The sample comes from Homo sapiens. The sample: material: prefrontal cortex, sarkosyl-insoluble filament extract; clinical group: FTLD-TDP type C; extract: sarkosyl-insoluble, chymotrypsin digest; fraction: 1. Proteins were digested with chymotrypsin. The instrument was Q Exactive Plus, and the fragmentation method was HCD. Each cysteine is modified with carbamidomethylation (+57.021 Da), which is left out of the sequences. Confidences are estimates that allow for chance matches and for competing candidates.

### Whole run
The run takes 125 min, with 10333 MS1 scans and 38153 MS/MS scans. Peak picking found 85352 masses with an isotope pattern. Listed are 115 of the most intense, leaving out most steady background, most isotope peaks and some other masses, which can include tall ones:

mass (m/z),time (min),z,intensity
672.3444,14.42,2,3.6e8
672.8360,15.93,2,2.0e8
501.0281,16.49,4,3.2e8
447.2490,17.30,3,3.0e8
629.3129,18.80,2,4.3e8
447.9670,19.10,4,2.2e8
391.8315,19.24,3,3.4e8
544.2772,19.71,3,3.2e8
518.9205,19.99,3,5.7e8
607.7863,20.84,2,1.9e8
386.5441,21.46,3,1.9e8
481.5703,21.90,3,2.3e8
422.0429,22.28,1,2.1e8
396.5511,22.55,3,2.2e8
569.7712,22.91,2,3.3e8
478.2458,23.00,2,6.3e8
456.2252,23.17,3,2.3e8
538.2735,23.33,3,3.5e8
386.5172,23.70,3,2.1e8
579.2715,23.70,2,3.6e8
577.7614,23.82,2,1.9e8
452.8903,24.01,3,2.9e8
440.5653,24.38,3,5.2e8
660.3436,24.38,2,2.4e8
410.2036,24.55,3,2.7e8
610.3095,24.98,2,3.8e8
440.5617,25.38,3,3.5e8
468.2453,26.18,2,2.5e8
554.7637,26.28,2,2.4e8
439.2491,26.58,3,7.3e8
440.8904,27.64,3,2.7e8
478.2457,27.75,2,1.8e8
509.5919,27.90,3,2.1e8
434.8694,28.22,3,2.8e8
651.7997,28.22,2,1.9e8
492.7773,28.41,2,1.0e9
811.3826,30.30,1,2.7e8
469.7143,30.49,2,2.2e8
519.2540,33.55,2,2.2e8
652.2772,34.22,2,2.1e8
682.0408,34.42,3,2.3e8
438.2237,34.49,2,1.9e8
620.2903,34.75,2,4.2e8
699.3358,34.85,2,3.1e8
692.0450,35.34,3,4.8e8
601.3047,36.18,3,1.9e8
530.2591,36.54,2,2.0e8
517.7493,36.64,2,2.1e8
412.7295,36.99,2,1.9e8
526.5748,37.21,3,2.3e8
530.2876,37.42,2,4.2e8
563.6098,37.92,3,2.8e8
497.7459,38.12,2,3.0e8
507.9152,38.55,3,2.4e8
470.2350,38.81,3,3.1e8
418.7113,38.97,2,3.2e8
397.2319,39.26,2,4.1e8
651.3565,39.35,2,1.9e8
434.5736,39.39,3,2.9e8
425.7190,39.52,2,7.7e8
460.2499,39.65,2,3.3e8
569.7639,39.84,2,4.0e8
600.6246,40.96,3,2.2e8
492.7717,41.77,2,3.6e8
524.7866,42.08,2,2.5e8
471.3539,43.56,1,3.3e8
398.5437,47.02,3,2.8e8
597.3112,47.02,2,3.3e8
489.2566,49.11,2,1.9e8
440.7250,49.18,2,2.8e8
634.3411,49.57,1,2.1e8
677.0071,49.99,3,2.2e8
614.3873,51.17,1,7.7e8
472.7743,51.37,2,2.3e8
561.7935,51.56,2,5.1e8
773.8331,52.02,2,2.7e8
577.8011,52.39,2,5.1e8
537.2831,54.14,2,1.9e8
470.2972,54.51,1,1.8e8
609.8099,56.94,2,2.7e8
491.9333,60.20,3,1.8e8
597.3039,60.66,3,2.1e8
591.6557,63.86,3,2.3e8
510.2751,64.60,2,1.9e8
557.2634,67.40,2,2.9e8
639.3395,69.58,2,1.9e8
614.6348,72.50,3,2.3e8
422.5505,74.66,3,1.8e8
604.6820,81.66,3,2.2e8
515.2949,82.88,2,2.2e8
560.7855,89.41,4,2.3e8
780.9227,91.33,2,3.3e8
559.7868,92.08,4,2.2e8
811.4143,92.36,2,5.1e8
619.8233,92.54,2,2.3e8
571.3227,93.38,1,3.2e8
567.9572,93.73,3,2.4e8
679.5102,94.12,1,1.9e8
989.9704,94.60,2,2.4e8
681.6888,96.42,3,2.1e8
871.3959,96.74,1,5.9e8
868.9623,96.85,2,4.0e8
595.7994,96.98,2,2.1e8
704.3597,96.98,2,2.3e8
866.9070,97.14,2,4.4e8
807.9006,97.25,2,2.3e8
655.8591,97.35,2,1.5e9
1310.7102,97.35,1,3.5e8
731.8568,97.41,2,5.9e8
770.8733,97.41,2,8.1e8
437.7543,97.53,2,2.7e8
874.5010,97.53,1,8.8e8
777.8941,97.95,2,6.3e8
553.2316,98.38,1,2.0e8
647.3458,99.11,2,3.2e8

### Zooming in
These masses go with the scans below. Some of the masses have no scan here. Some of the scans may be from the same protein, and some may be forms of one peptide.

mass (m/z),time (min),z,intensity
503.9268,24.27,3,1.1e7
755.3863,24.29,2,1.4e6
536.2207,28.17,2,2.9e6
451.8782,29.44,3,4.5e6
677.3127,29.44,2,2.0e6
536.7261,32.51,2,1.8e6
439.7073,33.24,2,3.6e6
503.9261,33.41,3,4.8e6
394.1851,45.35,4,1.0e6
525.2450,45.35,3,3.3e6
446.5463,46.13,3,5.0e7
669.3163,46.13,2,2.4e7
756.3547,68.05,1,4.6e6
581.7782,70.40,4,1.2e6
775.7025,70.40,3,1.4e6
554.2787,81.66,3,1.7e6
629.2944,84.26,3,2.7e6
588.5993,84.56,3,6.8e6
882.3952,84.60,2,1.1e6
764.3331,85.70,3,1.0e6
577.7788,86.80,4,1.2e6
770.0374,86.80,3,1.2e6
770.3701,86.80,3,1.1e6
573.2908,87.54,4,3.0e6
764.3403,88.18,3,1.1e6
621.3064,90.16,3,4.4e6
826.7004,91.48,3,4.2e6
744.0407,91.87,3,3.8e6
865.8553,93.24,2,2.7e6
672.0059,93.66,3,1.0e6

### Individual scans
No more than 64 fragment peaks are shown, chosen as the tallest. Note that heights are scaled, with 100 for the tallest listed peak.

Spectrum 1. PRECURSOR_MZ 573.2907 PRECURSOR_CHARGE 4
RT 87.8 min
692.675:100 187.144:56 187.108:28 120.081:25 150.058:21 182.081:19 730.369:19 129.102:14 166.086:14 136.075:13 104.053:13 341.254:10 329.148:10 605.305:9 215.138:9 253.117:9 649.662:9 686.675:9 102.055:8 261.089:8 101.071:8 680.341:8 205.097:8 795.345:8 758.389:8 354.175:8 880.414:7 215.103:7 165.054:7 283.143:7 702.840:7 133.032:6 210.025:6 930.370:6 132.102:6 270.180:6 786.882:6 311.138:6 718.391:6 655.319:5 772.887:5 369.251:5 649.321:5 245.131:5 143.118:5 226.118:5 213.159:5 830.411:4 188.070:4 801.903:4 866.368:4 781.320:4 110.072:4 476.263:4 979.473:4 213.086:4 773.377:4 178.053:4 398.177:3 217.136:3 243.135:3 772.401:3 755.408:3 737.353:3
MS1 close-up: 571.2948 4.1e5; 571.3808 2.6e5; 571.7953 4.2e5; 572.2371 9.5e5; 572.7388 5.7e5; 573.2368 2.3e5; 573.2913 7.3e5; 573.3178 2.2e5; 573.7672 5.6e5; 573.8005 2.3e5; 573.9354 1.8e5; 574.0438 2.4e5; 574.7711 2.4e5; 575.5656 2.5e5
Peptide call: TIERMGSGVERMGPAIERMGL, probability 0.99
Peak annotations:
m/z 102.055: imm(E)
m/z 104.053: imm(M)
m/z 132.102: y(1)
m/z 187.144: a(2)
m/z 215.138: b(2)
m/z 226.118: int(GPA)
m/z 243.135: int(IE)
m/z 476.263: y(4)
m/z 605.305: y(5)
m/z 649.662: y(18)^3
m/z 680.341: y(12)^2
m/z 692.675: y(19)^3
m/z 702.840: b(13)^2
m/z 718.391: y(6)
m/z 730.369: y(20)^3
m/z 758.389: y(14)^2
m/z 772.401: y(7)-NH3
m/z 786.882: b(15)^2
m/z 801.903: y(15)^2
m/z 830.411: y(16)^2

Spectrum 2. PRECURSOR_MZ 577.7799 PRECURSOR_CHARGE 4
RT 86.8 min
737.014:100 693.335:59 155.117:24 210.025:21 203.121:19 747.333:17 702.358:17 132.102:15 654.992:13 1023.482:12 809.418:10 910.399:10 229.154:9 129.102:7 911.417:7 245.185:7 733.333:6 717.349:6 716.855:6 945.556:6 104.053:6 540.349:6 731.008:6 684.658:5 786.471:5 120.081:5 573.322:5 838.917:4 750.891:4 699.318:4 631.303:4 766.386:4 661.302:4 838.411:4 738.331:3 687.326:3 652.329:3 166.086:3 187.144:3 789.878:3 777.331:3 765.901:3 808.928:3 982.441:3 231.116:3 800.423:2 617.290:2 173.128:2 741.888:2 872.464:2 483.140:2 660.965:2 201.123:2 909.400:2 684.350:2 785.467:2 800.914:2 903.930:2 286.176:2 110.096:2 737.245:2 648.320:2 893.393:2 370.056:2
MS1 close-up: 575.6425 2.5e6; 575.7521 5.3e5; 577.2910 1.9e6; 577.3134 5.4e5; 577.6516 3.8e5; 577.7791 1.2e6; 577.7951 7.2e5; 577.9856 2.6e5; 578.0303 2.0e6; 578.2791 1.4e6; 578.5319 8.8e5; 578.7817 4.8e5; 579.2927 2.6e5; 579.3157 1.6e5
Peptide call: VMDRMGSVERMGSGIERMGPL, probability 0.99
Peak annotations:
m/z 104.053: imm(M)
m/z 132.102: y(1)
m/z 203.121: a(2)
m/z 229.154: y(2)
m/z 231.116: b(2)
m/z 286.176: y(3)
m/z 573.322: y(5)
m/z 631.303: b(17)^3
m/z 652.329: y(12)^2
m/z 654.992: y(18)^3
m/z 684.350: y(6)-H2O
m/z 693.335: y(19)^3
m/z 702.358: y(6)
m/z 716.855: y(13)^2
m/z 737.014: y(20)^3
m/z 738.331: b(14)-H2O^2
m/z 747.333: b(14)^2
m/z 766.386: y(14)^2
m/z 777.331: b(7)
m/z 838.411: y(16)^2
m/z 838.917: y(16)^2 13C
m/z 872.464: y(8)
m/z 903.930: y(17)^2

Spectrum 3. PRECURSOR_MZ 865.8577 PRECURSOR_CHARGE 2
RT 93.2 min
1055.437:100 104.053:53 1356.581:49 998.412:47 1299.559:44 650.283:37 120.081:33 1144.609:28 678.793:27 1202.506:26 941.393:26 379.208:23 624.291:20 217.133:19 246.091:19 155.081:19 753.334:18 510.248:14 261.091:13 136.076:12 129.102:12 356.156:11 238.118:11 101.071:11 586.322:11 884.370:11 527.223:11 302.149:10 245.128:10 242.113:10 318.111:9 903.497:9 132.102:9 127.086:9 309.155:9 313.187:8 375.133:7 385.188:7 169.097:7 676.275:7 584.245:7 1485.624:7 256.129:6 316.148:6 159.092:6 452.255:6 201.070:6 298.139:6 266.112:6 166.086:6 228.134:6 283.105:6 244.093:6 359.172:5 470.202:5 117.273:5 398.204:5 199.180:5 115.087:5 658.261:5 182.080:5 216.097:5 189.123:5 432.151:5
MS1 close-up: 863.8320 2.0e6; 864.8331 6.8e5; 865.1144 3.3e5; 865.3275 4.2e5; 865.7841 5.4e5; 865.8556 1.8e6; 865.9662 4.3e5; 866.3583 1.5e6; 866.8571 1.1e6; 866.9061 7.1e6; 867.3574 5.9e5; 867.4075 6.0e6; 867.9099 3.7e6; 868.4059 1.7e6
Peptide call: GGMEGPFGGGMENMGRF, probability 0.99
Peak annotations:
m/z 104.053: imm(M)
m/z 120.081: imm(F)
m/z 127.086: int(GP-CO)
m/z 155.081: int(GP)
m/z 166.086: y(1)
m/z 216.097: int(EN-CO)
m/z 217.133: int(PF-CO)
m/z 244.093: int(EN)
m/z 245.128: int(PF)
m/z 246.091: b(3)
m/z 261.091: int(ME)
m/z 302.149: int(GPF)
m/z 318.111: int(GME)
m/z 359.172: int(GPFG)
m/z 375.133: b(4)
m/z 379.208: y(3)
m/z 432.151: b(5)
m/z 510.248: y(4)
m/z 624.291: y(5)
m/z 650.283: y(12)^2
m/z 658.261: b(7)-H2O
m/z 676.275: b(7)
m/z 678.793: y(13)^2
m/z 753.334: y(6)
m/z 884.370: y(7)
m/z 941.393: y(8)
m/z 998.412: y(9)
m/z 1055.437: y(10)
m/z 1202.506: y(11)
m/z 1299.559: y(12)
m/z 1356.581: y(13)
m/z 1485.624: y(14)

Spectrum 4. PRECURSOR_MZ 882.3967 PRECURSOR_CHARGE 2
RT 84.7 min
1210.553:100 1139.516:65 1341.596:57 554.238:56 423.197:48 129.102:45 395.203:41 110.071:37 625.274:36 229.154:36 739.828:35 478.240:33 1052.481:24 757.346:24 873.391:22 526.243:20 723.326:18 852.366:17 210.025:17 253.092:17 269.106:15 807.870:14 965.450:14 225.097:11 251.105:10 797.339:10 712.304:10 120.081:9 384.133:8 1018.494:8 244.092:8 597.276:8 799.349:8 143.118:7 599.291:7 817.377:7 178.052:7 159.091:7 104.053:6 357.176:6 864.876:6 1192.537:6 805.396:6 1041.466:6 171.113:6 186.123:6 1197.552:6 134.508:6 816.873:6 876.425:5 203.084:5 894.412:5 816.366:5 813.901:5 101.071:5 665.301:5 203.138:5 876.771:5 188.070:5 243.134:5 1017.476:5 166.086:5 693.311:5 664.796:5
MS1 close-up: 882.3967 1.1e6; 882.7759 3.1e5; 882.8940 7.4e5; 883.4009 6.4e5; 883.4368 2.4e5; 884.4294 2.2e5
Peptide call: GLDHMASSIERMGQTM, probability 0.99
Peak annotations:
m/z 101.071: imm(Q)
m/z 104.053: imm(M)
m/z 110.071: imm(H)
m/z 143.118: a(2)
m/z 171.113: b(2)
m/z 203.084: int(MA)
m/z 225.097: int(DH-CO)
m/z 243.134: int(IE)
m/z 251.105: y(2)
m/z 253.092: int(DH)
m/z 269.106: int(HM)
m/z 384.133: int(DHM)
m/z 395.203: a(4)
m/z 423.197: b(4)
m/z 526.243: a(5)
m/z 554.238: b(5)
m/z 597.276: a(6)
m/z 599.291: b(11)^2
m/z 625.274: b(6)
m/z 693.311: b(13)^2
m/z 712.304: b(7)
m/z 723.326: y(6)
m/z 739.828: y(13)^2
m/z 757.346: b(14)^2
m/z 797.339: y(14)^2
m/z 799.349: b(8)
m/z 807.870: b(15)^2
m/z 852.366: y(7)
m/z 873.391: prec-H2O^2
m/z 894.412: b(9)-H2O
m/z 965.450: y(8)
m/z 1041.466: b(10)
m/z 1052.481: y(9)
m/z 1139.516: y(10)
m/z 1192.537: y(11)-H2O
m/z 1197.552: b(11)
m/z 1210.553: y(11)
m/z 1341.596: y(12)

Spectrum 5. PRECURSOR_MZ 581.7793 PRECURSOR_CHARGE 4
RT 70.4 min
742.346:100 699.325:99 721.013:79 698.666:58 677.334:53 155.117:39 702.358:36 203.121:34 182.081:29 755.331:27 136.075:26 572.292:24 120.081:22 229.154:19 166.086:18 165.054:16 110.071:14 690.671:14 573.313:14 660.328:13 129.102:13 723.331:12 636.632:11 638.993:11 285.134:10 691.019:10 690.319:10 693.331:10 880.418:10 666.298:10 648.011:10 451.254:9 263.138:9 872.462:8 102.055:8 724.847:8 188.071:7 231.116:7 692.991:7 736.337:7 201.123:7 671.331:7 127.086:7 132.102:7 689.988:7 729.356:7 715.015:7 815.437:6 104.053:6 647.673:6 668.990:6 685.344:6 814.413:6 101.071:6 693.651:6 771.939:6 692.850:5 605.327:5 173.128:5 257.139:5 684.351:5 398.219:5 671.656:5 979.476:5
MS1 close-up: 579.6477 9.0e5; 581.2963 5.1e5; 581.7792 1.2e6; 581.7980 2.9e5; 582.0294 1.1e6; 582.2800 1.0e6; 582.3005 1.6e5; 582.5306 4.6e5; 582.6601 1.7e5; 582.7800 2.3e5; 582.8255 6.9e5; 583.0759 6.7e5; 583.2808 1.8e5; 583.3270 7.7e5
Relative to scan 2, the neutral mass is about 16.00 Da heavier. The peaks in common include that scan's b(2), y(1), y(2), y(5), y(6) and y(8). Moved by the same mass, divided by the ion's charge: that scan's b(14)^2 to 755.331, b(17)^3 to 636.632, y(12)^2 to 660.328, y(13)^2 to 724.847, y(19)^3 to 698.666.
Peptide call: VMDRMGSVERM(ox)GSGIERMGPL, probability 0.95
Peak annotations:
m/z 102.055: imm(E)
m/z 104.053: imm(M)
m/z 132.102: y(1)
m/z 203.121: a(2)
m/z 229.154: y(2)
m/z 231.116: b(2)
m/z 573.313: y(5)
m/z 636.632: b(17)^3
m/z 660.328: y(12)^2
m/z 684.351: y(6)-H2O
m/z 692.850: y(13)-CH4SO^2
m/z 698.666: y(19)^3
m/z 699.325: b(19)^3
m/z 702.358: y(6)
m/z 724.847: y(13)^2
m/z 742.346: y(20)^3
m/z 755.331: b(14)^2
m/z 815.437: y(7)
m/z 872.462: y(8)

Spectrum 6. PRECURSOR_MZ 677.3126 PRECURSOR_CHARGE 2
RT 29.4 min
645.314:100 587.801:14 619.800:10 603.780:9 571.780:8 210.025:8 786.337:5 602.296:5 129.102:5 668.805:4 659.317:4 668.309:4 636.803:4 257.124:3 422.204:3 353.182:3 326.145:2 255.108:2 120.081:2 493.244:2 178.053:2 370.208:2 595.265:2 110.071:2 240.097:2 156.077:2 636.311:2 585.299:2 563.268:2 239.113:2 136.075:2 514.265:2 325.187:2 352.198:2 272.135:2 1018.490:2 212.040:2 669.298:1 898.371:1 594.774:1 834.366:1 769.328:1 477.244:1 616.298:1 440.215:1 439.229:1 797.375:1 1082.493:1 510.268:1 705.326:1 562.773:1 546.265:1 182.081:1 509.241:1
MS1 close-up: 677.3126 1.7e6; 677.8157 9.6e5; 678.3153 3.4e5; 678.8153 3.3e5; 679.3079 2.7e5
Peptide call: DRAIEM(ox)ERGNF, probability 0.99
Peak annotations:
m/z 120.081: imm(F)
m/z 255.108: b(2)-NH3
m/z 272.135: b(2)
m/z 326.145: b(3)-NH3
m/z 439.229: b(4)-NH3
m/z 509.241: b(8)^2
m/z 585.299: b(5)
m/z 587.801: y(10)-CH4SO^2
m/z 594.774: b(10)^2
m/z 619.800: y(10)^2
m/z 645.314: prec-CH4SO^2
m/z 668.309: prec-H2O^2
m/z 668.805: prec-NH3^2
m/z 705.326: y(6)-CH4SO
m/z 769.328: y(6)
m/z 797.375: b(7)-CH4SO
m/z 898.371: y(7)
m/z 1018.490: y(9)-CH4SO
m/z 1082.493: y(9)

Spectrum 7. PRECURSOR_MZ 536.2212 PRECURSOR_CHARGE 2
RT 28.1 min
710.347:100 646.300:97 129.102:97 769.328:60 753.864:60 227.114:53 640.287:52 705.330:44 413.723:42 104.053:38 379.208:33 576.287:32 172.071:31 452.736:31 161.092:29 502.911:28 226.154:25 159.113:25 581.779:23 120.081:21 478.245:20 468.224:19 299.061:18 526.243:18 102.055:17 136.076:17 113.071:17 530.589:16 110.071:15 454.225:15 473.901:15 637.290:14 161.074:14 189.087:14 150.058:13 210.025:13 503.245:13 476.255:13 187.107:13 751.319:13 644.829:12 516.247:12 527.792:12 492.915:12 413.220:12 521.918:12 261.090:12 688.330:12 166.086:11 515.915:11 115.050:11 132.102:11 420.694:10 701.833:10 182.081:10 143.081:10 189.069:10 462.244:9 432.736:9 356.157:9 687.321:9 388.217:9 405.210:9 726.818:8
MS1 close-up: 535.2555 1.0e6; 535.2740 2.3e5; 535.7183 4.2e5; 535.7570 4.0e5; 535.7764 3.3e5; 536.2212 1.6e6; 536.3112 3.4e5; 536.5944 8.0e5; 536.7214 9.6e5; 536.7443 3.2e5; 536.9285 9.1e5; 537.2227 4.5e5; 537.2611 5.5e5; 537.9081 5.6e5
Against scan 3, the neutral mass is about 659.27 Da lighter. Recurring here: that scan's y(1) and y(3). Shifted by that mass: scan 3's y(12) to 640.287 (y(5) here).
Peptide call: GGGMENM(ox)GRF, probability 0.99
Peak annotations:
m/z 102.055: imm(E)
m/z 104.053: imm(M)
m/z 115.050: b(2)
m/z 120.081: imm(F)
m/z 166.086: y(1)
m/z 172.071: b(3)
m/z 379.208: y(3)
m/z 462.244: y(4)-CH4SO
m/z 526.243: y(4)
m/z 576.287: y(5)-CH4SO
m/z 640.287: y(5)
m/z 705.330: y(6)-CH4SO
m/z 751.319: y(6)-H2O
m/z 769.328: y(6)

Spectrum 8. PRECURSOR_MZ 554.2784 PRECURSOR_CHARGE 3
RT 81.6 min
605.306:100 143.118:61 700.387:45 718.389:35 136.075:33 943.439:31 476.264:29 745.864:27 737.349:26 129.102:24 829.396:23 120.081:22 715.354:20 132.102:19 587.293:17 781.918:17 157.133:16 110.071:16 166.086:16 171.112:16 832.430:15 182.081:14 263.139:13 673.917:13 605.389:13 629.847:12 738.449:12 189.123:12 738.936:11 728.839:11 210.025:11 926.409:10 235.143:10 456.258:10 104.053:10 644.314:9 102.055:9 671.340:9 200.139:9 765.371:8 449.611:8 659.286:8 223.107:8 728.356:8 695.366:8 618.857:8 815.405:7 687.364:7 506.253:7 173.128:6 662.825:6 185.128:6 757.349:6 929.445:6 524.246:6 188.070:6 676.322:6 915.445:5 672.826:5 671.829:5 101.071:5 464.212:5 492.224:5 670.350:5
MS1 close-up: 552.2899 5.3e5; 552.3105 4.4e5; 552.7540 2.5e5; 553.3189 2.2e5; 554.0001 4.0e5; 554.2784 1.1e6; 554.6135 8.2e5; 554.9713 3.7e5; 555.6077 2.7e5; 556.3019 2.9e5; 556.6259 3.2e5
Peptide call: GLERMGANNLERMGL, probability 0.99
Peak annotations:
m/z 102.055: imm(E)
m/z 104.053: imm(M)
m/z 132.102: y(1)
m/z 143.118: a(2)
m/z 171.112: b(2)
m/z 189.123: y(2)
m/z 456.258: b(4)
m/z 476.264: y(4)
m/z 587.293: b(5)
m/z 605.306: y(5)
m/z 644.314: b(6)
m/z 662.825: b(12)-NH3^2
m/z 671.340: b(12)^2
m/z 672.826: y(12)-NH3^2
m/z 715.354: b(7)
m/z 718.389: y(6)
m/z 737.349: y(13)-NH3^2
m/z 745.864: y(13)^2
m/z 765.371: b(14)^2
m/z 815.405: y(7)-NH3
m/z 829.396: b(8)
m/z 832.430: y(7)
m/z 915.445: a(9)
m/z 926.409: b(9)-NH3
m/z 929.445: y(8)-NH3
m/z 943.439: b(9)

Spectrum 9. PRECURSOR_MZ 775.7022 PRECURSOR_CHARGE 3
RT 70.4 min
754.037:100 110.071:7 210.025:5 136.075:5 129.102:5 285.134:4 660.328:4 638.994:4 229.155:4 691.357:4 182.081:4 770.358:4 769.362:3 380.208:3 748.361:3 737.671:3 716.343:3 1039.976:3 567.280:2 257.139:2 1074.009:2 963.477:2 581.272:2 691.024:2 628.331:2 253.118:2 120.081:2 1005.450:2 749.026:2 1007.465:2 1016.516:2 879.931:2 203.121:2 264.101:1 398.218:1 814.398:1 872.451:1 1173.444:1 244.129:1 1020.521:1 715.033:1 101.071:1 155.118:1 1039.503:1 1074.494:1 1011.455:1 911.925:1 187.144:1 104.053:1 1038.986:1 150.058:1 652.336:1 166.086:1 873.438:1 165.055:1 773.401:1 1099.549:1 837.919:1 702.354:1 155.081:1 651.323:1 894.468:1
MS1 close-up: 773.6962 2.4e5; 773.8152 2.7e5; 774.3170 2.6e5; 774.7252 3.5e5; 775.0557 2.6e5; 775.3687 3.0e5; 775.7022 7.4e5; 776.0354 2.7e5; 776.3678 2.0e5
Peptide call: VMDRMGSVERM(ox)GSGIERMGPL with an M+1 precursor, probability 0.85; alternatively other, probability 0.15
Peak annotations:
m/z 104.053: imm(M)
m/z 203.121: a(2)
m/z 229.155: y(2)
m/z 581.272: b(10)^2
m/z 628.331: y(12)-CH4SO^2
m/z 651.323: y(12)-H2O^2
m/z 660.328: y(12)^2
m/z 702.354: y(6)
m/z 716.343: y(13)-NH3^2
m/z 754.037: prec-CH4SO^3
m/z 769.362: prec-H2O^3
m/z 872.451: y(8)
m/z 879.931: y(17)-CH4SO^2
m/z 911.925: y(17)^2
m/z 1005.450: b(9)
m/z 1011.455: b(18)-NH3^2
m/z 1016.516: y(10)
m/z 1038.986: y(19)-NH3^2
m/z 1039.976: b(19)-NH3^2
m/z 1099.549: y(11)-CH4SO

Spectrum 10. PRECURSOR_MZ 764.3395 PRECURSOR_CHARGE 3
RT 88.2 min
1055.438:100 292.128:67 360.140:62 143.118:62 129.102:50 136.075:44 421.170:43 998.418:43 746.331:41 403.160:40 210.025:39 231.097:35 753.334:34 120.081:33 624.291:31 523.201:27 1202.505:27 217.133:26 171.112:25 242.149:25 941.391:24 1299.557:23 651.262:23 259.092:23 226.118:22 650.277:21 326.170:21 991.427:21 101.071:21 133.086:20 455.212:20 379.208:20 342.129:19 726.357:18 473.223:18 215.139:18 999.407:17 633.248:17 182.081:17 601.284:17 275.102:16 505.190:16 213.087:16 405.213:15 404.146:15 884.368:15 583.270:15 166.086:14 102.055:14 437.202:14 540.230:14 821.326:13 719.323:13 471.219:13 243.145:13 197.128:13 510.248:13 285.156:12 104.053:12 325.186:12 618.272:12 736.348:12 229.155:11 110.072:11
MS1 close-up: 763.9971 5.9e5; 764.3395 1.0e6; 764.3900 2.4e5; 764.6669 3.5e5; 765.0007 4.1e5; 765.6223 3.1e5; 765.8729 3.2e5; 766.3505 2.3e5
Peptide call: GINKMGGM(ox)EGPFGGGMENMGRF with an M+1 precursor, probability 0.60; alternatively GINKM(ox)GGMEGPFGGGMENMGRF with an M+1 precursor, probability 0.30
Too few site-determining ions to place the modification firmly.
Peak annotations (top candidate):
m/z 102.055: imm(E)
m/z 104.053: imm(M)
m/z 120.081: imm(F)
m/z 143.118: a(2)
m/z 166.086: y(1)
m/z 171.112: b(2)
m/z 285.156: b(3)
m/z 379.208: y(3)
m/z 510.248: y(4)
m/z 624.291: y(5)
m/z 650.277: y(12)^2
m/z 753.334: y(6)
m/z 884.368: y(7)
m/z 941.391: y(8)
m/z 991.427: b(10)
m/z 998.418: y(9)
m/z 1055.438: y(10)
m/z 1202.505: y(11)
m/z 1299.557: y(12)

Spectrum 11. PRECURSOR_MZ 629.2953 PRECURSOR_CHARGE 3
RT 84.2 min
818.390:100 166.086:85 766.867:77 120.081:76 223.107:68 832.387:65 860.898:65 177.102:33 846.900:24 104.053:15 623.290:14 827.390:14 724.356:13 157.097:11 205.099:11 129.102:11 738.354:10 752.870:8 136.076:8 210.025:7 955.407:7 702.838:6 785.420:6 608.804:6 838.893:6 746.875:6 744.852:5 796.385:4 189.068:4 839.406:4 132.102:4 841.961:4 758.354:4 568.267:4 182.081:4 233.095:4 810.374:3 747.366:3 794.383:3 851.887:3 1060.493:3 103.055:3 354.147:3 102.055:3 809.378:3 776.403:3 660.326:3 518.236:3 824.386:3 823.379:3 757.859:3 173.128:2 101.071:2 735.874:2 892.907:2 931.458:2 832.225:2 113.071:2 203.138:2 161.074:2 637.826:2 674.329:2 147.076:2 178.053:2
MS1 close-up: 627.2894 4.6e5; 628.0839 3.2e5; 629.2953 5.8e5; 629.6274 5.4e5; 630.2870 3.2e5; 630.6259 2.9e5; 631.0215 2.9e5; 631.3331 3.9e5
Peptide call: TMERIGSGVERMGAGMGF, probability 0.99
Peak annotations:
m/z 102.055: imm(E)
m/z 104.053: imm(M)
m/z 120.081: imm(F)
m/z 129.102: int(GV-CO)
m/z 157.097: int(GV)
m/z 161.074: int(MG-CO)
m/z 166.086: y(1)
m/z 189.068: int(MG)
m/z 205.099: a(2)
m/z 223.107: y(2)
m/z 233.095: b(2)
m/z 354.147: y(3)
m/z 518.236: b(4)
m/z 608.804: b(11)^2
m/z 623.290: prec-H2O^3
m/z 674.329: b(12)^2
m/z 702.838: b(13)^2
m/z 738.354: b(14)^2
m/z 757.859: b(15)-H2O^2
m/z 758.354: b(7)-NH3
m/z 766.867: b(15)^2
m/z 818.390: y(16)-H2O^2
m/z 823.379: b(16)-H2O^2
m/z 827.390: y(16)^2
m/z 832.387: b(8)
m/z 851.887: b(17)-H2O^2
m/z 860.898: b(17)^2
m/z 892.907: y(17)^2
m/z 931.458: b(9)
m/z 955.407: y(9)
m/z 1060.493: b(10)

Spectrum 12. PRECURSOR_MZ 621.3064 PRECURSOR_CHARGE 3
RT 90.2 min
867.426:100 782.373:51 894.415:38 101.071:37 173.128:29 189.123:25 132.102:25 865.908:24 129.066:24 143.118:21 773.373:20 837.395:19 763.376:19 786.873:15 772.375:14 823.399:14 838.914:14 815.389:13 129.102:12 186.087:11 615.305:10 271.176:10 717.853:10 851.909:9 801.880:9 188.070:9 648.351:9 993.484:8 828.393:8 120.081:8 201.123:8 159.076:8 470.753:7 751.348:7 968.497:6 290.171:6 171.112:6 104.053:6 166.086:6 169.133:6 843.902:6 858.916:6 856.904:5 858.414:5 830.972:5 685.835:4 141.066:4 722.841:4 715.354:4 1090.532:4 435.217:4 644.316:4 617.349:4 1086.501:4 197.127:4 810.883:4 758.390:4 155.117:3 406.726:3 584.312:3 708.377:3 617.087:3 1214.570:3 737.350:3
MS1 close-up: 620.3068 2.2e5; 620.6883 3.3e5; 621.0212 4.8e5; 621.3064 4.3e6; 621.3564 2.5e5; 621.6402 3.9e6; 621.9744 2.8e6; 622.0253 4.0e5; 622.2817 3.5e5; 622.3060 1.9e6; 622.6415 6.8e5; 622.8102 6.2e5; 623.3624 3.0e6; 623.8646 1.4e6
Peptide call: GAGLERMGPVMDRMATGL, probability 0.99
Peak annotations:
m/z 101.071: a(2)
m/z 104.053: imm(M)
m/z 129.066: b(2)
m/z 132.102: y(1)
m/z 141.066: int(TG-H2O)
m/z 159.076: int(TG)
m/z 169.133: int(PV-CO)
m/z 171.112: y(2)-H2O
m/z 186.087: b(3)
m/z 189.123: y(2)
m/z 197.127: int(PV)
m/z 290.171: y(3)
m/z 435.217: b(9)^2
m/z 584.312: b(6)
m/z 615.305: prec-H2O^3
m/z 648.351: y(6)
m/z 685.835: b(13)^2
m/z 715.354: b(7)
m/z 717.853: y(13)^2
m/z 751.348: b(14)^2
m/z 763.376: y(7)
m/z 772.375: b(8)
m/z 773.373: y(14)-H2O^2
m/z 782.373: y(14)^2
m/z 786.873: b(15)^2
m/z 828.393: b(16)-H2O^2
m/z 837.395: b(16)^2
m/z 838.914: y(15)^2
m/z 856.904: b(17)-H2O^2
m/z 858.414: y(16)-H2O^2
m/z 858.916: y(16)-NH3^2
m/z 865.908: b(17)^2
m/z 867.426: y(16)^2
m/z 894.415: y(8)
m/z 968.497: b(10)
m/z 993.484: y(9)
m/z 1090.532: y(10)
m/z 1214.570: b(12)

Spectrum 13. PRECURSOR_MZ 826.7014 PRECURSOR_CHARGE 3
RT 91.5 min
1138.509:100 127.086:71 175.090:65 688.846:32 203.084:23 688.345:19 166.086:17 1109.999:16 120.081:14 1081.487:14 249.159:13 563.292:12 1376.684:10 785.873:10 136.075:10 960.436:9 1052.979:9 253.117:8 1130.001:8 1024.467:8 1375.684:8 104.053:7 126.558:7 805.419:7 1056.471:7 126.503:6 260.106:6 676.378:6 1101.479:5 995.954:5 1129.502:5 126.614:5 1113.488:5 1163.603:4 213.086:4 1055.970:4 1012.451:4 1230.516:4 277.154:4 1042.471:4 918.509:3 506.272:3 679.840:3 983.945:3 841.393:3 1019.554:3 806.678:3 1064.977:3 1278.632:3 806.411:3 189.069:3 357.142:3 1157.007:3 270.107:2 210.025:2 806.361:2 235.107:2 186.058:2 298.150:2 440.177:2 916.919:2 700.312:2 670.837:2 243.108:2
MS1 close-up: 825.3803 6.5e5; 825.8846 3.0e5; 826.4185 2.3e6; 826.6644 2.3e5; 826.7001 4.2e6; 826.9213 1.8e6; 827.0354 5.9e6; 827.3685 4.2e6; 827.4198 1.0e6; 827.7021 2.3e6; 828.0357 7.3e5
Peptide call: AMGGGGGASFDRAIEMERGNFGGSF, probability 0.99
Peak annotations:
m/z 104.053: imm(M)
m/z 120.081: imm(F)
m/z 166.086: y(1)
m/z 175.090: a(2)
m/z 189.069: int(MG)
m/z 203.084: b(2)
m/z 235.107: y(2)-H2O
m/z 243.108: int(GGGA)
m/z 253.117: y(2)
m/z 260.106: b(3)
m/z 785.873: y(14)^2
m/z 841.393: y(8)
m/z 916.919: y(16)^2
m/z 960.436: y(17)^2
m/z 995.954: y(18)^2
m/z 1024.467: y(19)^2
m/z 1052.979: y(20)^2
m/z 1056.471: b(21)^2
m/z 1081.487: y(21)^2
m/z 1101.479: y(10)
m/z 1109.999: y(22)^2
m/z 1113.488: b(23)^2
m/z 1129.502: y(23)-H2O^2
m/z 1130.001: y(23)-NH3^2
m/z 1138.509: y(23)^2
m/z 1157.007: b(24)^2
m/z 1230.516: y(11)
Probable co-eluting peptide: YLPDGSTIEIGPSRF, 2+, precursor 826.42. Ions: b(2) 277.154, y(4) 506.272, y(5) 563.292, y(6) 676.378, y(7) 805.419, y(8) 918.509, y(9) 1019.554, y(11) 1163.603, y(12) 1278.632, y(13) 1375.684

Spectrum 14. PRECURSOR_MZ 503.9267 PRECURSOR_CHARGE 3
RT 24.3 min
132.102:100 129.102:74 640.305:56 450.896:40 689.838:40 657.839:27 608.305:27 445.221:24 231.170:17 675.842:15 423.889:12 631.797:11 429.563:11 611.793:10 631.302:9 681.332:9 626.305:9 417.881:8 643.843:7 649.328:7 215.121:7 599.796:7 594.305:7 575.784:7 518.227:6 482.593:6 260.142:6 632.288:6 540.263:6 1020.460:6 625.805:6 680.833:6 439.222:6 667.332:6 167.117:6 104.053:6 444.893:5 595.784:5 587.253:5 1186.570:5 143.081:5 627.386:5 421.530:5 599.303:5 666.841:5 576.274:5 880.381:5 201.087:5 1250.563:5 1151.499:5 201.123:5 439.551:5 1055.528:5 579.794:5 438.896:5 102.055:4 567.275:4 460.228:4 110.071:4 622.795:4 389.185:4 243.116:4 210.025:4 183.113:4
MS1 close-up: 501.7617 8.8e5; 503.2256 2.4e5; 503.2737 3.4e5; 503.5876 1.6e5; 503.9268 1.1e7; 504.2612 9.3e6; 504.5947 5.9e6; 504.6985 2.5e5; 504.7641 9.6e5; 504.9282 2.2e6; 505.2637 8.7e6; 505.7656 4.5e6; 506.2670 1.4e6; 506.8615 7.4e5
Peptide call: KMEESM(ox)KKAAEVL, probability 0.99
Peak annotations:
m/z 102.055: imm(E)
m/z 104.053: imm(M)
m/z 132.102: y(1)
m/z 143.081: int(AA)
m/z 201.087: int(AE)
m/z 231.170: y(2)
m/z 243.116: b(2)-NH3
m/z 260.142: b(2)
m/z 389.185: b(3)
m/z 482.593: prec-CH4SO^3
m/z 518.227: b(4)
m/z 540.263: b(9)^2
m/z 567.275: b(10)-NH3^2
m/z 575.784: b(10)^2
m/z 587.253: b(5)-H2O
m/z 631.302: b(11)-H2O^2
m/z 631.797: b(11)-NH3^2
m/z 640.305: b(11)^2
m/z 680.833: b(12)-H2O^2
m/z 681.332: b(12)-H2O^2 13C
m/z 689.838: b(12)^2
m/z 880.381: b(7)

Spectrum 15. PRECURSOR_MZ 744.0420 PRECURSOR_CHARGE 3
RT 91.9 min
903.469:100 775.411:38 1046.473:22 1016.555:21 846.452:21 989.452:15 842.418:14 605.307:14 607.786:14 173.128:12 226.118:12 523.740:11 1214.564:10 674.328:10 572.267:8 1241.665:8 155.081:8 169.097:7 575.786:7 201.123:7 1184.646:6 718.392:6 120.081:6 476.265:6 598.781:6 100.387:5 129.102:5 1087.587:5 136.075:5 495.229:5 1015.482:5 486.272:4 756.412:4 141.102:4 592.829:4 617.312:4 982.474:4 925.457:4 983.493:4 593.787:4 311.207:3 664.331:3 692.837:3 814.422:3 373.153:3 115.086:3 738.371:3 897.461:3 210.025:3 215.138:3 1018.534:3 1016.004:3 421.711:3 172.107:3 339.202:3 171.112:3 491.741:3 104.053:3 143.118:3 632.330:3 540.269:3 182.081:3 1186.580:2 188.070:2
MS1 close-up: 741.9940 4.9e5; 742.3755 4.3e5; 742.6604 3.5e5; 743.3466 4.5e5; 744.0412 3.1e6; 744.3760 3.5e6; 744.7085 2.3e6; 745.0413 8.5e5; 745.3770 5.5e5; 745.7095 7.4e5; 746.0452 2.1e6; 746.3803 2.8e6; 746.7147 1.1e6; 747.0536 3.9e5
Peptide call: SLERMGPAM(ox)GPALGAGIERMGL, probability 0.99
Peak annotations:
m/z 104.053: imm(M)
m/z 141.102: int(PA-CO)
m/z 155.081: int(GP)
m/z 169.097: int(PA)
m/z 171.112: y(2)-H2O
m/z 173.128: a(2)
m/z 201.123: b(2)
m/z 226.118: int(GPA)
m/z 339.202: int(GPAL)
m/z 373.153: int(GPAM(ox))
m/z 421.711: b(8)^2
m/z 476.265: y(4)
m/z 495.229: b(9)^2
m/z 523.740: b(10)^2
m/z 572.267: b(11)^2
m/z 592.829: y(12)^2
m/z 598.781: b(12)-H2O^2
m/z 605.307: y(5)
m/z 607.786: b(12)^2
m/z 617.312: b(5)
m/z 664.331: b(13)^2
m/z 674.328: b(6)
m/z 692.837: b(14)^2
m/z 718.392: y(6)
m/z 738.371: prec-NH3^3
m/z 775.411: y(7)
m/z 814.422: a(8)
m/z 842.418: b(8)
m/z 846.452: y(8)
m/z 903.469: y(9)
m/z 925.457: b(9)-CH4SO
m/z 982.474: b(10)-CH4SO
m/z 989.452: b(9)
m/z 1016.555: y(10)
m/z 1046.473: b(10)
m/z 1087.587: y(11)
m/z 1184.646: y(12)
m/z 1214.564: b(12)
m/z 1241.665: y(13)

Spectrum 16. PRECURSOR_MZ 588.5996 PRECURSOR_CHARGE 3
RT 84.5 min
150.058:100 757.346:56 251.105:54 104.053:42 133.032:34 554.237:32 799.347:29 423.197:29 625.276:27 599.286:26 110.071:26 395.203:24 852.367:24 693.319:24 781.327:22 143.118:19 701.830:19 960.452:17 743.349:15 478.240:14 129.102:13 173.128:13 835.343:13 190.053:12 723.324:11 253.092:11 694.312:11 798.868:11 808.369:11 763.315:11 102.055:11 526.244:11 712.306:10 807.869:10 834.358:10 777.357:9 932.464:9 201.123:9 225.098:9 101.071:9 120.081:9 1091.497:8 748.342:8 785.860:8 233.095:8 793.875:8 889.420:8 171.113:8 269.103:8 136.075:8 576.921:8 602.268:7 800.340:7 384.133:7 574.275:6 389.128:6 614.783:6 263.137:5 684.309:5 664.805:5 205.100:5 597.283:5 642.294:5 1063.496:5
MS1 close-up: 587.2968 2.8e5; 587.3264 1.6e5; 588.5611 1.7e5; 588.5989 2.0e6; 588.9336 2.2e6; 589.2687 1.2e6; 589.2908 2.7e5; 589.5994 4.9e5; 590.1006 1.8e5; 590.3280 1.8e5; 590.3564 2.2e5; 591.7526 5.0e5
Same neutral mass as scan 4, in a different charge state and at about the same time. Shared peaks include scan 4's b(7), b(11)^2, b(13)^2, b(14)^2, b(15)^2, y(2), y(6) and y(7).
Peptide call: GLDHMASSIERMGQTM, probability 0.99
Peak annotations:
m/z 101.071: imm(Q)
m/z 102.055: imm(E)
m/z 104.053: imm(M)
m/z 110.071: imm(H)
m/z 143.118: a(2)
m/z 150.058: y(1)
m/z 171.113: b(2)
m/z 173.128: int(SI-CO)
m/z 201.123: int(SI)
m/z 225.098: int(DH-CO)
m/z 233.095: y(2)-H2O
m/z 251.105: y(2)
m/z 253.092: int(DH)
m/z 384.133: int(DHM)
m/z 395.203: a(4)
m/z 423.197: b(4)
m/z 526.244: a(5)
m/z 554.237: b(5)
m/z 597.283: a(6)
m/z 599.286: b(11)^2
m/z 625.276: b(6)
m/z 664.805: b(12)^2
m/z 684.309: b(13)-H2O^2
m/z 693.319: b(13)^2
m/z 712.306: b(7)
m/z 723.324: y(6)
m/z 748.342: b(14)-H2O^2
m/z 757.346: b(14)^2
m/z 781.327: b(8)-H2O
m/z 798.868: b(15)-H2O^2
m/z 807.869: b(15)^2
m/z 808.369: b(15)^2 13C
m/z 834.358: y(7)-H2O
m/z 835.343: y(7)-NH3
m/z 852.367: y(7)

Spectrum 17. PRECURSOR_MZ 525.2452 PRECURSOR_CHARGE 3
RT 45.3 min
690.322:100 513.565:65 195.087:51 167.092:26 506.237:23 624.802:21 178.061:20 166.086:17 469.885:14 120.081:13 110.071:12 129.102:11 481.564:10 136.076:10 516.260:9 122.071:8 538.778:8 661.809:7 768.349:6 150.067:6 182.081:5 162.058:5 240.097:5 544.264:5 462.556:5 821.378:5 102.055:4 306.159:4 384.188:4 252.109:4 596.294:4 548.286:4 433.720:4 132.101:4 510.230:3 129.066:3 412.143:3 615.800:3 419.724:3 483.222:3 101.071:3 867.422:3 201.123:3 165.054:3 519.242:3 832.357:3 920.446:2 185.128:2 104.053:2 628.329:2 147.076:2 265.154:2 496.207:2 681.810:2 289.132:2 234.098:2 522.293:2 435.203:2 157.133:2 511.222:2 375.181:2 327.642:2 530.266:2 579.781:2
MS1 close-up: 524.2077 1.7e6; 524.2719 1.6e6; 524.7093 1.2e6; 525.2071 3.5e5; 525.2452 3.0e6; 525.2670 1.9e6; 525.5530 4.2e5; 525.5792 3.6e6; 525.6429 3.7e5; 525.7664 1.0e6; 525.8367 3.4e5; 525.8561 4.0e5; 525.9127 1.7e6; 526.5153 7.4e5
Peptide call: GHGMDRVGSEIERM, probability 0.99
Peak annotations:
m/z 102.055: imm(E)
m/z 104.053: imm(M)
m/z 110.071: imm(H)
m/z 167.092: a(2)
m/z 195.087: b(2)
m/z 234.098: b(3)-H2O
m/z 252.109: b(3)
m/z 289.132: y(2)-NH3
m/z 306.159: y(2)
m/z 327.642: b(6)^2
m/z 435.203: y(3)
m/z 506.237: y(13)^3
m/z 519.242: prec-H2O^3
m/z 538.778: y(9)^2
m/z 548.286: y(4)
m/z 596.294: y(10)^2
m/z 661.809: y(11)^2
m/z 681.810: y(12)-NH3^2
m/z 690.322: y(12)^2
m/z 821.378: y(7)
m/z 920.446: y(8)

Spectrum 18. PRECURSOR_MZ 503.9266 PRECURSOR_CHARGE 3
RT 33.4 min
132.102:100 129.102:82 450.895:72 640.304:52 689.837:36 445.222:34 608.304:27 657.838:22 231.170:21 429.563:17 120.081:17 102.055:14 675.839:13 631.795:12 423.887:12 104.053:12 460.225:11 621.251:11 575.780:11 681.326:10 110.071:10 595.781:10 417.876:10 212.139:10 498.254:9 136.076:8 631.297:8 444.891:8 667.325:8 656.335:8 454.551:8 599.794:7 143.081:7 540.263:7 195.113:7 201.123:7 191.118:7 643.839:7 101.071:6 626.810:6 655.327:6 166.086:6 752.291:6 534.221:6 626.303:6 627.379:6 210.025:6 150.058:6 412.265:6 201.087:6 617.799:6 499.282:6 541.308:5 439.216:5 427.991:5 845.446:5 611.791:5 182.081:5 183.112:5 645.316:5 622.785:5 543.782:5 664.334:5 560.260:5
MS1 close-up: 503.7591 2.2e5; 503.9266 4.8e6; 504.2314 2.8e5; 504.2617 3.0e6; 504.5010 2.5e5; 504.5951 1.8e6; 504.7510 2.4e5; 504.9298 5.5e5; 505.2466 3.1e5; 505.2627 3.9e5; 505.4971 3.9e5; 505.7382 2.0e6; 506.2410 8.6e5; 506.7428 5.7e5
Same precursor as scan 14, but 9 min later. A modification may sit on another residue here, which would move the fragments between the two sites. Shared peaks include scan 14's b(9)^2, b(10)^2, b(11)^2, b(12)^2, y(1) and y(2).
Peptide call: KM(ox)EESMKKAAEVL, probability 0.95
Peak annotations:
m/z 102.055: imm(E)
m/z 104.053: imm(M)
m/z 132.102: y(1)
m/z 212.139: b(2)-CH4SO
m/z 231.170: y(2)
m/z 498.254: prec-NH3^3
m/z 534.221: b(4)
m/z 540.263: b(9)^2
m/z 575.780: b(10)^2
m/z 621.251: b(5)
m/z 631.297: b(11)-H2O^2
m/z 631.795: b(11)-NH3^2
m/z 640.304: b(11)^2
m/z 681.326: b(12)-NH3^2
m/z 689.837: b(12)^2
m/z 752.291: b(6)

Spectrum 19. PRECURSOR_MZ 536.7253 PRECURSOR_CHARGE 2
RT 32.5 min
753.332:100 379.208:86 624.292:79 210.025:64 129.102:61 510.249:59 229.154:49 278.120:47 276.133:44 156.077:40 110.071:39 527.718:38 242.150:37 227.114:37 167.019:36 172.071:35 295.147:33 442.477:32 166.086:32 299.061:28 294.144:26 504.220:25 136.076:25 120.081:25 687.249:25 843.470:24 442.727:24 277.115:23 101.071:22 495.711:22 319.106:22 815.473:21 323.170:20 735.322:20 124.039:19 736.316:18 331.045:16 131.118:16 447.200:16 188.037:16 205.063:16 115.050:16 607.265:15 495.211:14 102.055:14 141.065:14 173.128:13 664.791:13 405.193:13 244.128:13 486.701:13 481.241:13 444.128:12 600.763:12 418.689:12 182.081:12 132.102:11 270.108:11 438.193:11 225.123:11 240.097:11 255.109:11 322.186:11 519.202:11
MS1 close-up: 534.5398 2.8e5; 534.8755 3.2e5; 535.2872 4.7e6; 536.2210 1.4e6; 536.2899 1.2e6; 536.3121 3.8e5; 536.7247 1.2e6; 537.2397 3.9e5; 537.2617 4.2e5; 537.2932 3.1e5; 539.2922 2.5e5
Peptide call: GGGM(ox)ENMGRF with an M+1 precursor, probability 0.90
Peak annotations:
m/z 102.055: imm(E)
m/z 115.050: b(2)
m/z 120.081: imm(F)
m/z 166.086: y(1)
m/z 172.071: b(3)
m/z 255.109: b(4)-CH4SO
m/z 319.106: b(4)
m/z 322.186: y(2)
m/z 379.208: y(3)
m/z 504.220: prec-CH4SO^2
m/z 510.249: y(4)
m/z 607.265: y(5)-NH3
m/z 624.292: y(5)
m/z 735.322: y(6)-H2O
m/z 753.332: y(6)

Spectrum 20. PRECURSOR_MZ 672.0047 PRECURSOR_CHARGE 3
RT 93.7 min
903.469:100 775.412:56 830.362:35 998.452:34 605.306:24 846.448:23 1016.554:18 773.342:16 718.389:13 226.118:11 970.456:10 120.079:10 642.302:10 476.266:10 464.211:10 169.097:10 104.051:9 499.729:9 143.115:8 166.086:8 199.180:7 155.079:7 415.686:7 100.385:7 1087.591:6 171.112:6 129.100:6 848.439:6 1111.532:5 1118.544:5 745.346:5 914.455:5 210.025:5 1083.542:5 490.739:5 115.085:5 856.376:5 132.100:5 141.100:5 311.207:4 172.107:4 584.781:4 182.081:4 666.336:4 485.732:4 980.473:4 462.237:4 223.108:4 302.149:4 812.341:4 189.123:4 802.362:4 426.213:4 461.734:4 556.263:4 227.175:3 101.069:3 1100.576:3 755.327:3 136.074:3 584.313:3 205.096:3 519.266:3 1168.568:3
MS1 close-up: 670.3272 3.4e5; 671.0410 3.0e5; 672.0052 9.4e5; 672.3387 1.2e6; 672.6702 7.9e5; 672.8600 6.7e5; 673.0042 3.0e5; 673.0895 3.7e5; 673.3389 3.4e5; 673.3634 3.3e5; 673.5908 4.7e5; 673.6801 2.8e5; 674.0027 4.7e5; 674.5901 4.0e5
Compared with scan 15, this peptide measures about 216.11 Da lighter. The peaks in common include scan 15's y(4), y(5), y(6), y(7), y(8), y(9), y(10) and y(11). Moved by the same mass, divided by the ion's charge: scan 15's b(9) to 773.342 (b(7) here), b(10) to 830.362 (b(8) here), b(10)^2 to 415.686 (b(8)^2 here), b(11)^2 to 464.211 (b(9)^2 here), b(12) to 998.452 (b(10) here).
Peptide call: ERMGPAMGPALGAGIERMGL, probability 0.99
Peak annotations:
m/z 104.051: imm(M)
m/z 132.100: y(1)
m/z 169.097: int(PA)
m/z 171.112: y(2)-H2O
m/z 189.123: y(2)
m/z 226.118: int(GPA)
m/z 415.686: b(8)^2
m/z 464.211: b(9)^2
m/z 476.266: y(4)
m/z 499.729: b(10)^2
m/z 584.313: y(12)-NH3^2
m/z 584.781: b(12)^2
m/z 605.306: y(5)
m/z 642.302: b(6)
m/z 718.389: y(6)
m/z 745.346: a(7)
m/z 755.327: b(7)-H2O
m/z 773.342: b(7)
m/z 775.412: y(7)
m/z 830.362: b(8)
m/z 846.448: y(8)
m/z 903.469: y(9)
m/z 970.456: a(10)
m/z 998.452: b(10)
m/z 1016.554: y(10)
m/z 1083.542: a(11)
m/z 1087.591: y(11)
m/z 1111.532: b(11)
m/z 1168.568: b(12)

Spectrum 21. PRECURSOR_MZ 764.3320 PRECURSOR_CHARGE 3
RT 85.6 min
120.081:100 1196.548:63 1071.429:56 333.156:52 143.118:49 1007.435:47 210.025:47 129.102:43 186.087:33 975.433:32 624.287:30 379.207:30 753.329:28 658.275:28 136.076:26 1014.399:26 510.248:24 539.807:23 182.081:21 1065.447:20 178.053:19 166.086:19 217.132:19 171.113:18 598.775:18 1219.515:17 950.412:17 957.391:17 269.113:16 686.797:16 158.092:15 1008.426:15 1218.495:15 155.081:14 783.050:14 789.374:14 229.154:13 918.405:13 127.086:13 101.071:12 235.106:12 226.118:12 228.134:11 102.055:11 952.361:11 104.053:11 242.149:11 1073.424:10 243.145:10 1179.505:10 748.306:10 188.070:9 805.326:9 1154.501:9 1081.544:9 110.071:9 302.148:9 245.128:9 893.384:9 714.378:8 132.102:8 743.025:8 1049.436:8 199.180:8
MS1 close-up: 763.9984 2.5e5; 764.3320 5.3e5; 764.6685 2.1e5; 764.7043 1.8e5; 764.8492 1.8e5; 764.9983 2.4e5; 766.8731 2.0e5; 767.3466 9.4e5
Peptide call: GINKMGGMEGPFGGGM(ox)ENMGRF with an M+1 precursor, probability 0.99
Peak annotations:
m/z 102.055: imm(E)
m/z 104.053: imm(M)
m/z 120.081: imm(F)
m/z 143.118: a(2)
m/z 166.086: y(1)
m/z 171.113: b(2)
m/z 302.148: int(GPF)
m/z 379.207: y(3)
m/z 510.248: y(4)
m/z 624.287: y(5)
m/z 658.275: y(12)^2
m/z 686.797: y(13)^2
m/z 753.329: y(6)
m/z 789.374: b(8)
m/z 893.384: y(8)-CH4SO
m/z 918.405: b(9)
m/z 950.412: y(9)-CH4SO
m/z 957.391: y(8)
m/z 975.433: b(10)
m/z 1007.435: y(10)-CH4SO
m/z 1014.399: y(9)
m/z 1071.429: y(10)
m/z 1154.501: y(11)-CH4SO
m/z 1218.495: y(11)

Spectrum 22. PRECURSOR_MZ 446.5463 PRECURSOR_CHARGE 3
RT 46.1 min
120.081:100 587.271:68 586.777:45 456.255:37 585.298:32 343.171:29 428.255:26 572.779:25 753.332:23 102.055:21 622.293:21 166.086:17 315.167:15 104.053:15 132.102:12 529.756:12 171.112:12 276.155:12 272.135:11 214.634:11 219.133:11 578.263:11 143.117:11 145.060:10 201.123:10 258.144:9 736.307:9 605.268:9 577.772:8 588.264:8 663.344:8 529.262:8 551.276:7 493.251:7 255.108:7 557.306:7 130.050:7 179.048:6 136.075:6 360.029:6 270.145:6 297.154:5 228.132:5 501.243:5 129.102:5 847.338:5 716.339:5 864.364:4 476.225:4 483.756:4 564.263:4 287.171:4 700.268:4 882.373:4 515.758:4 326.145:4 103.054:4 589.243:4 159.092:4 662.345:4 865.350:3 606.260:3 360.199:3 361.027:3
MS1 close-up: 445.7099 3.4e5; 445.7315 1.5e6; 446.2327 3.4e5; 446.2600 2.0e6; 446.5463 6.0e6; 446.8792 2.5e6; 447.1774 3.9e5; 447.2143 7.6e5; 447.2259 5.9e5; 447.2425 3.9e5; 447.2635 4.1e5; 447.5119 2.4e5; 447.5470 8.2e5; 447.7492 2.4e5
Compared with scan 6, the neutral mass is about 15.99 Da lighter. The peaks in common include that scan's b(2) and b(5). Shifted by that mass, divided by the ion's charge: that scan's b(8)^2 to 501.243, b(10)^2 to 586.777, y(6) to 753.332, y(7) to 882.373.
Peptide call: DRAIEMERGNF, probability 0.99
Peak annotations:
m/z 102.055: imm(E)
m/z 104.053: imm(M)
m/z 120.081: imm(F)
m/z 166.086: y(1)
m/z 255.108: b(2)-NH3
m/z 272.135: b(2)
m/z 326.145: b(3)-NH3
m/z 343.171: b(3)
m/z 456.255: b(4)
m/z 476.225: y(4)-NH3
m/z 493.251: y(4)
m/z 501.243: b(8)^2
m/z 529.756: b(9)^2
m/z 557.306: a(5)
m/z 577.772: b(10)-H2O^2
m/z 578.263: b(10)-NH3^2
m/z 585.298: b(5)
m/z 586.777: b(10)^2
m/z 605.268: y(5)-NH3
m/z 622.293: y(5)
m/z 716.339: b(6)
m/z 736.307: y(6)-NH3
m/z 753.332: y(6)
m/z 864.364: y(7)-H2O
m/z 865.350: y(7)-NH3
m/z 882.373: y(7)

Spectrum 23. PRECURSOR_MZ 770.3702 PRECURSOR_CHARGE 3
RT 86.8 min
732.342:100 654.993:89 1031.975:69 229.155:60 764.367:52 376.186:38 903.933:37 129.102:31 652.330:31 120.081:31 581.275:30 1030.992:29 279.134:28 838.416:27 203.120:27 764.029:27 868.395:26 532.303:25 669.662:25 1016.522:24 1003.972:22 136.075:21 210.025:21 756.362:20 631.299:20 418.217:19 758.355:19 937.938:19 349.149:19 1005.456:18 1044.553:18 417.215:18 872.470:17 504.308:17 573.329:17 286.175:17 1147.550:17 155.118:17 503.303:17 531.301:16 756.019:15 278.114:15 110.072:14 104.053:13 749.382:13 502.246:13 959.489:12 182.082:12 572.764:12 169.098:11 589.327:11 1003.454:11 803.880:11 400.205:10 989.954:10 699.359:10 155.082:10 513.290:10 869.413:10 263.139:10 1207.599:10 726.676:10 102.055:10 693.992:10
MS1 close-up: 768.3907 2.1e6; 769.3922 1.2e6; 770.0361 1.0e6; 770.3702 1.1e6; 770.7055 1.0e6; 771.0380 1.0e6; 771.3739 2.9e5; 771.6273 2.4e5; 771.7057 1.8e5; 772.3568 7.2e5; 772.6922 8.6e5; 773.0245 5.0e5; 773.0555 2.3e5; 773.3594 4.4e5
Peptide call: VMDRMGSVERMGSGIERMGPL with an M+1 precursor, probability 0.99
Peak annotations:
m/z 102.055: imm(E)
m/z 104.053: imm(M)
m/z 155.082: int(GP)
m/z 203.120: a(2)
m/z 229.155: y(2)
m/z 286.175: y(3)
m/z 417.215: y(4)
m/z 502.246: b(4)
m/z 572.764: b(10)-NH3^2
m/z 581.275: b(10)^2
m/z 652.330: y(12)^2
m/z 654.993: y(18)^3
m/z 764.029: prec-H2O^3
m/z 764.367: prec-NH3^3
m/z 803.880: b(15)^2
m/z 838.416: y(16)^2
m/z 868.395: b(16)^2
m/z 872.470: y(8)
m/z 903.933: y(17)^2
m/z 937.938: b(17)-NH3^2
m/z 959.489: y(9)
m/z 1003.454: b(18)-NH3^2
m/z 1005.456: b(9)
m/z 1016.522: y(10)
m/z 1030.992: y(19)-NH3^2
m/z 1031.975: b(19)-NH3^2
m/z 1147.550: y(11)

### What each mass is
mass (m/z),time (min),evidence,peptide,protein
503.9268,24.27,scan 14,KMEESM(ox)KKAAEVL,HNRNPM
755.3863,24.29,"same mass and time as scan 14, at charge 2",KMEESM(ox)KKAAEVL,HNRNPM
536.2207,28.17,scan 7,GGGMENM(ox)GRF,HNRNPM
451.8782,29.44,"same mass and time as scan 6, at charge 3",DRAIEM(ox)ERGNF,HNRNPM
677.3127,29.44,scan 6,DRAIEM(ox)ERGNF,HNRNPM
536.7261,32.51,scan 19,GGGM(ox)ENMGRF with an M+1 precursor,HNRNPM
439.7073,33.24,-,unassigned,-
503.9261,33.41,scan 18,KM(ox)EESMKKAAEVL,HNRNPM
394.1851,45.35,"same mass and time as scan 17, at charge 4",GHGMDRVGSEIERM,HNRNPM
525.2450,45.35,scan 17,GHGMDRVGSEIERM,HNRNPM
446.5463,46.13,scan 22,DRAIEMERGNF,HNRNPM
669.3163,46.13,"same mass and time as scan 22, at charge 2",DRAIEMERGNF,HNRNPM
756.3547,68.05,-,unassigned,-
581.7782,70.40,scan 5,VMDRMGSVERM(ox)GSGIERMGPL,HNRNPM
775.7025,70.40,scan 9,VMDRMGSVERM(ox)GSGIERMGPL with an M+1 precursor,HNRNPM
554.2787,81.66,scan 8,GLERMGANNLERMGL,HNRNPM
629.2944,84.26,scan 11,TMERIGSGVERMGAGMGF,HNRNPM
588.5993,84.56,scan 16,GLDHMASSIERMGQTM,HNRNPM
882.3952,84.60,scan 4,GLDHMASSIERMGQTM,HNRNPM
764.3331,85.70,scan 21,GINKMGGMEGPFGGGM(ox)ENMGRF with an M+1 precursor,HNRNPM
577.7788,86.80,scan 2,VMDRMGSVERMGSGIERMGPL,HNRNPM
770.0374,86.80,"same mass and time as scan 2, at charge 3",VMDRMGSVERMGSGIERMGPL,HNRNPM
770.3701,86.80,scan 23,VMDRMGSVERMGSGIERMGPL with an M+1 precursor,HNRNPM
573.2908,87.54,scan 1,TIERMGSGVERMGPAIERMGL,HNRNPM
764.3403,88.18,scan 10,GINKMGGM(ox)EGPFGGGMENMGRF with an M+1 precursor (site uncertain),HNRNPM
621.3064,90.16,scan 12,GAGLERMGPVMDRMATGL,HNRNPM
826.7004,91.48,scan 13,AMGGGGGASFDRAIEMERGNFGGSF,HNRNPM
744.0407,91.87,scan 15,SLERMGPAM(ox)GPALGAGIERMGL,HNRNPM
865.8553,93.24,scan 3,GGMEGPFGGGMENMGRF,HNRNPM
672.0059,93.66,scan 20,ERMGPAMGPALGAGIERMGL,HNRNPM

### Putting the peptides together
- Scans 1, 2, 3, 4, 5, 6, 7, 8, 9, 10, 11, 12, 13, 14, 15, 16, 17, 18, 19, 20, 21, 22 and 23: 15 peptides of Heterogeneous nuclear ribonucleoprotein M (HNRNPM, P52272). These scans cover residues 120-132, 342-363, 424-437, 440-492, 507-527, 538-568 and 588-634 of its 730 residues.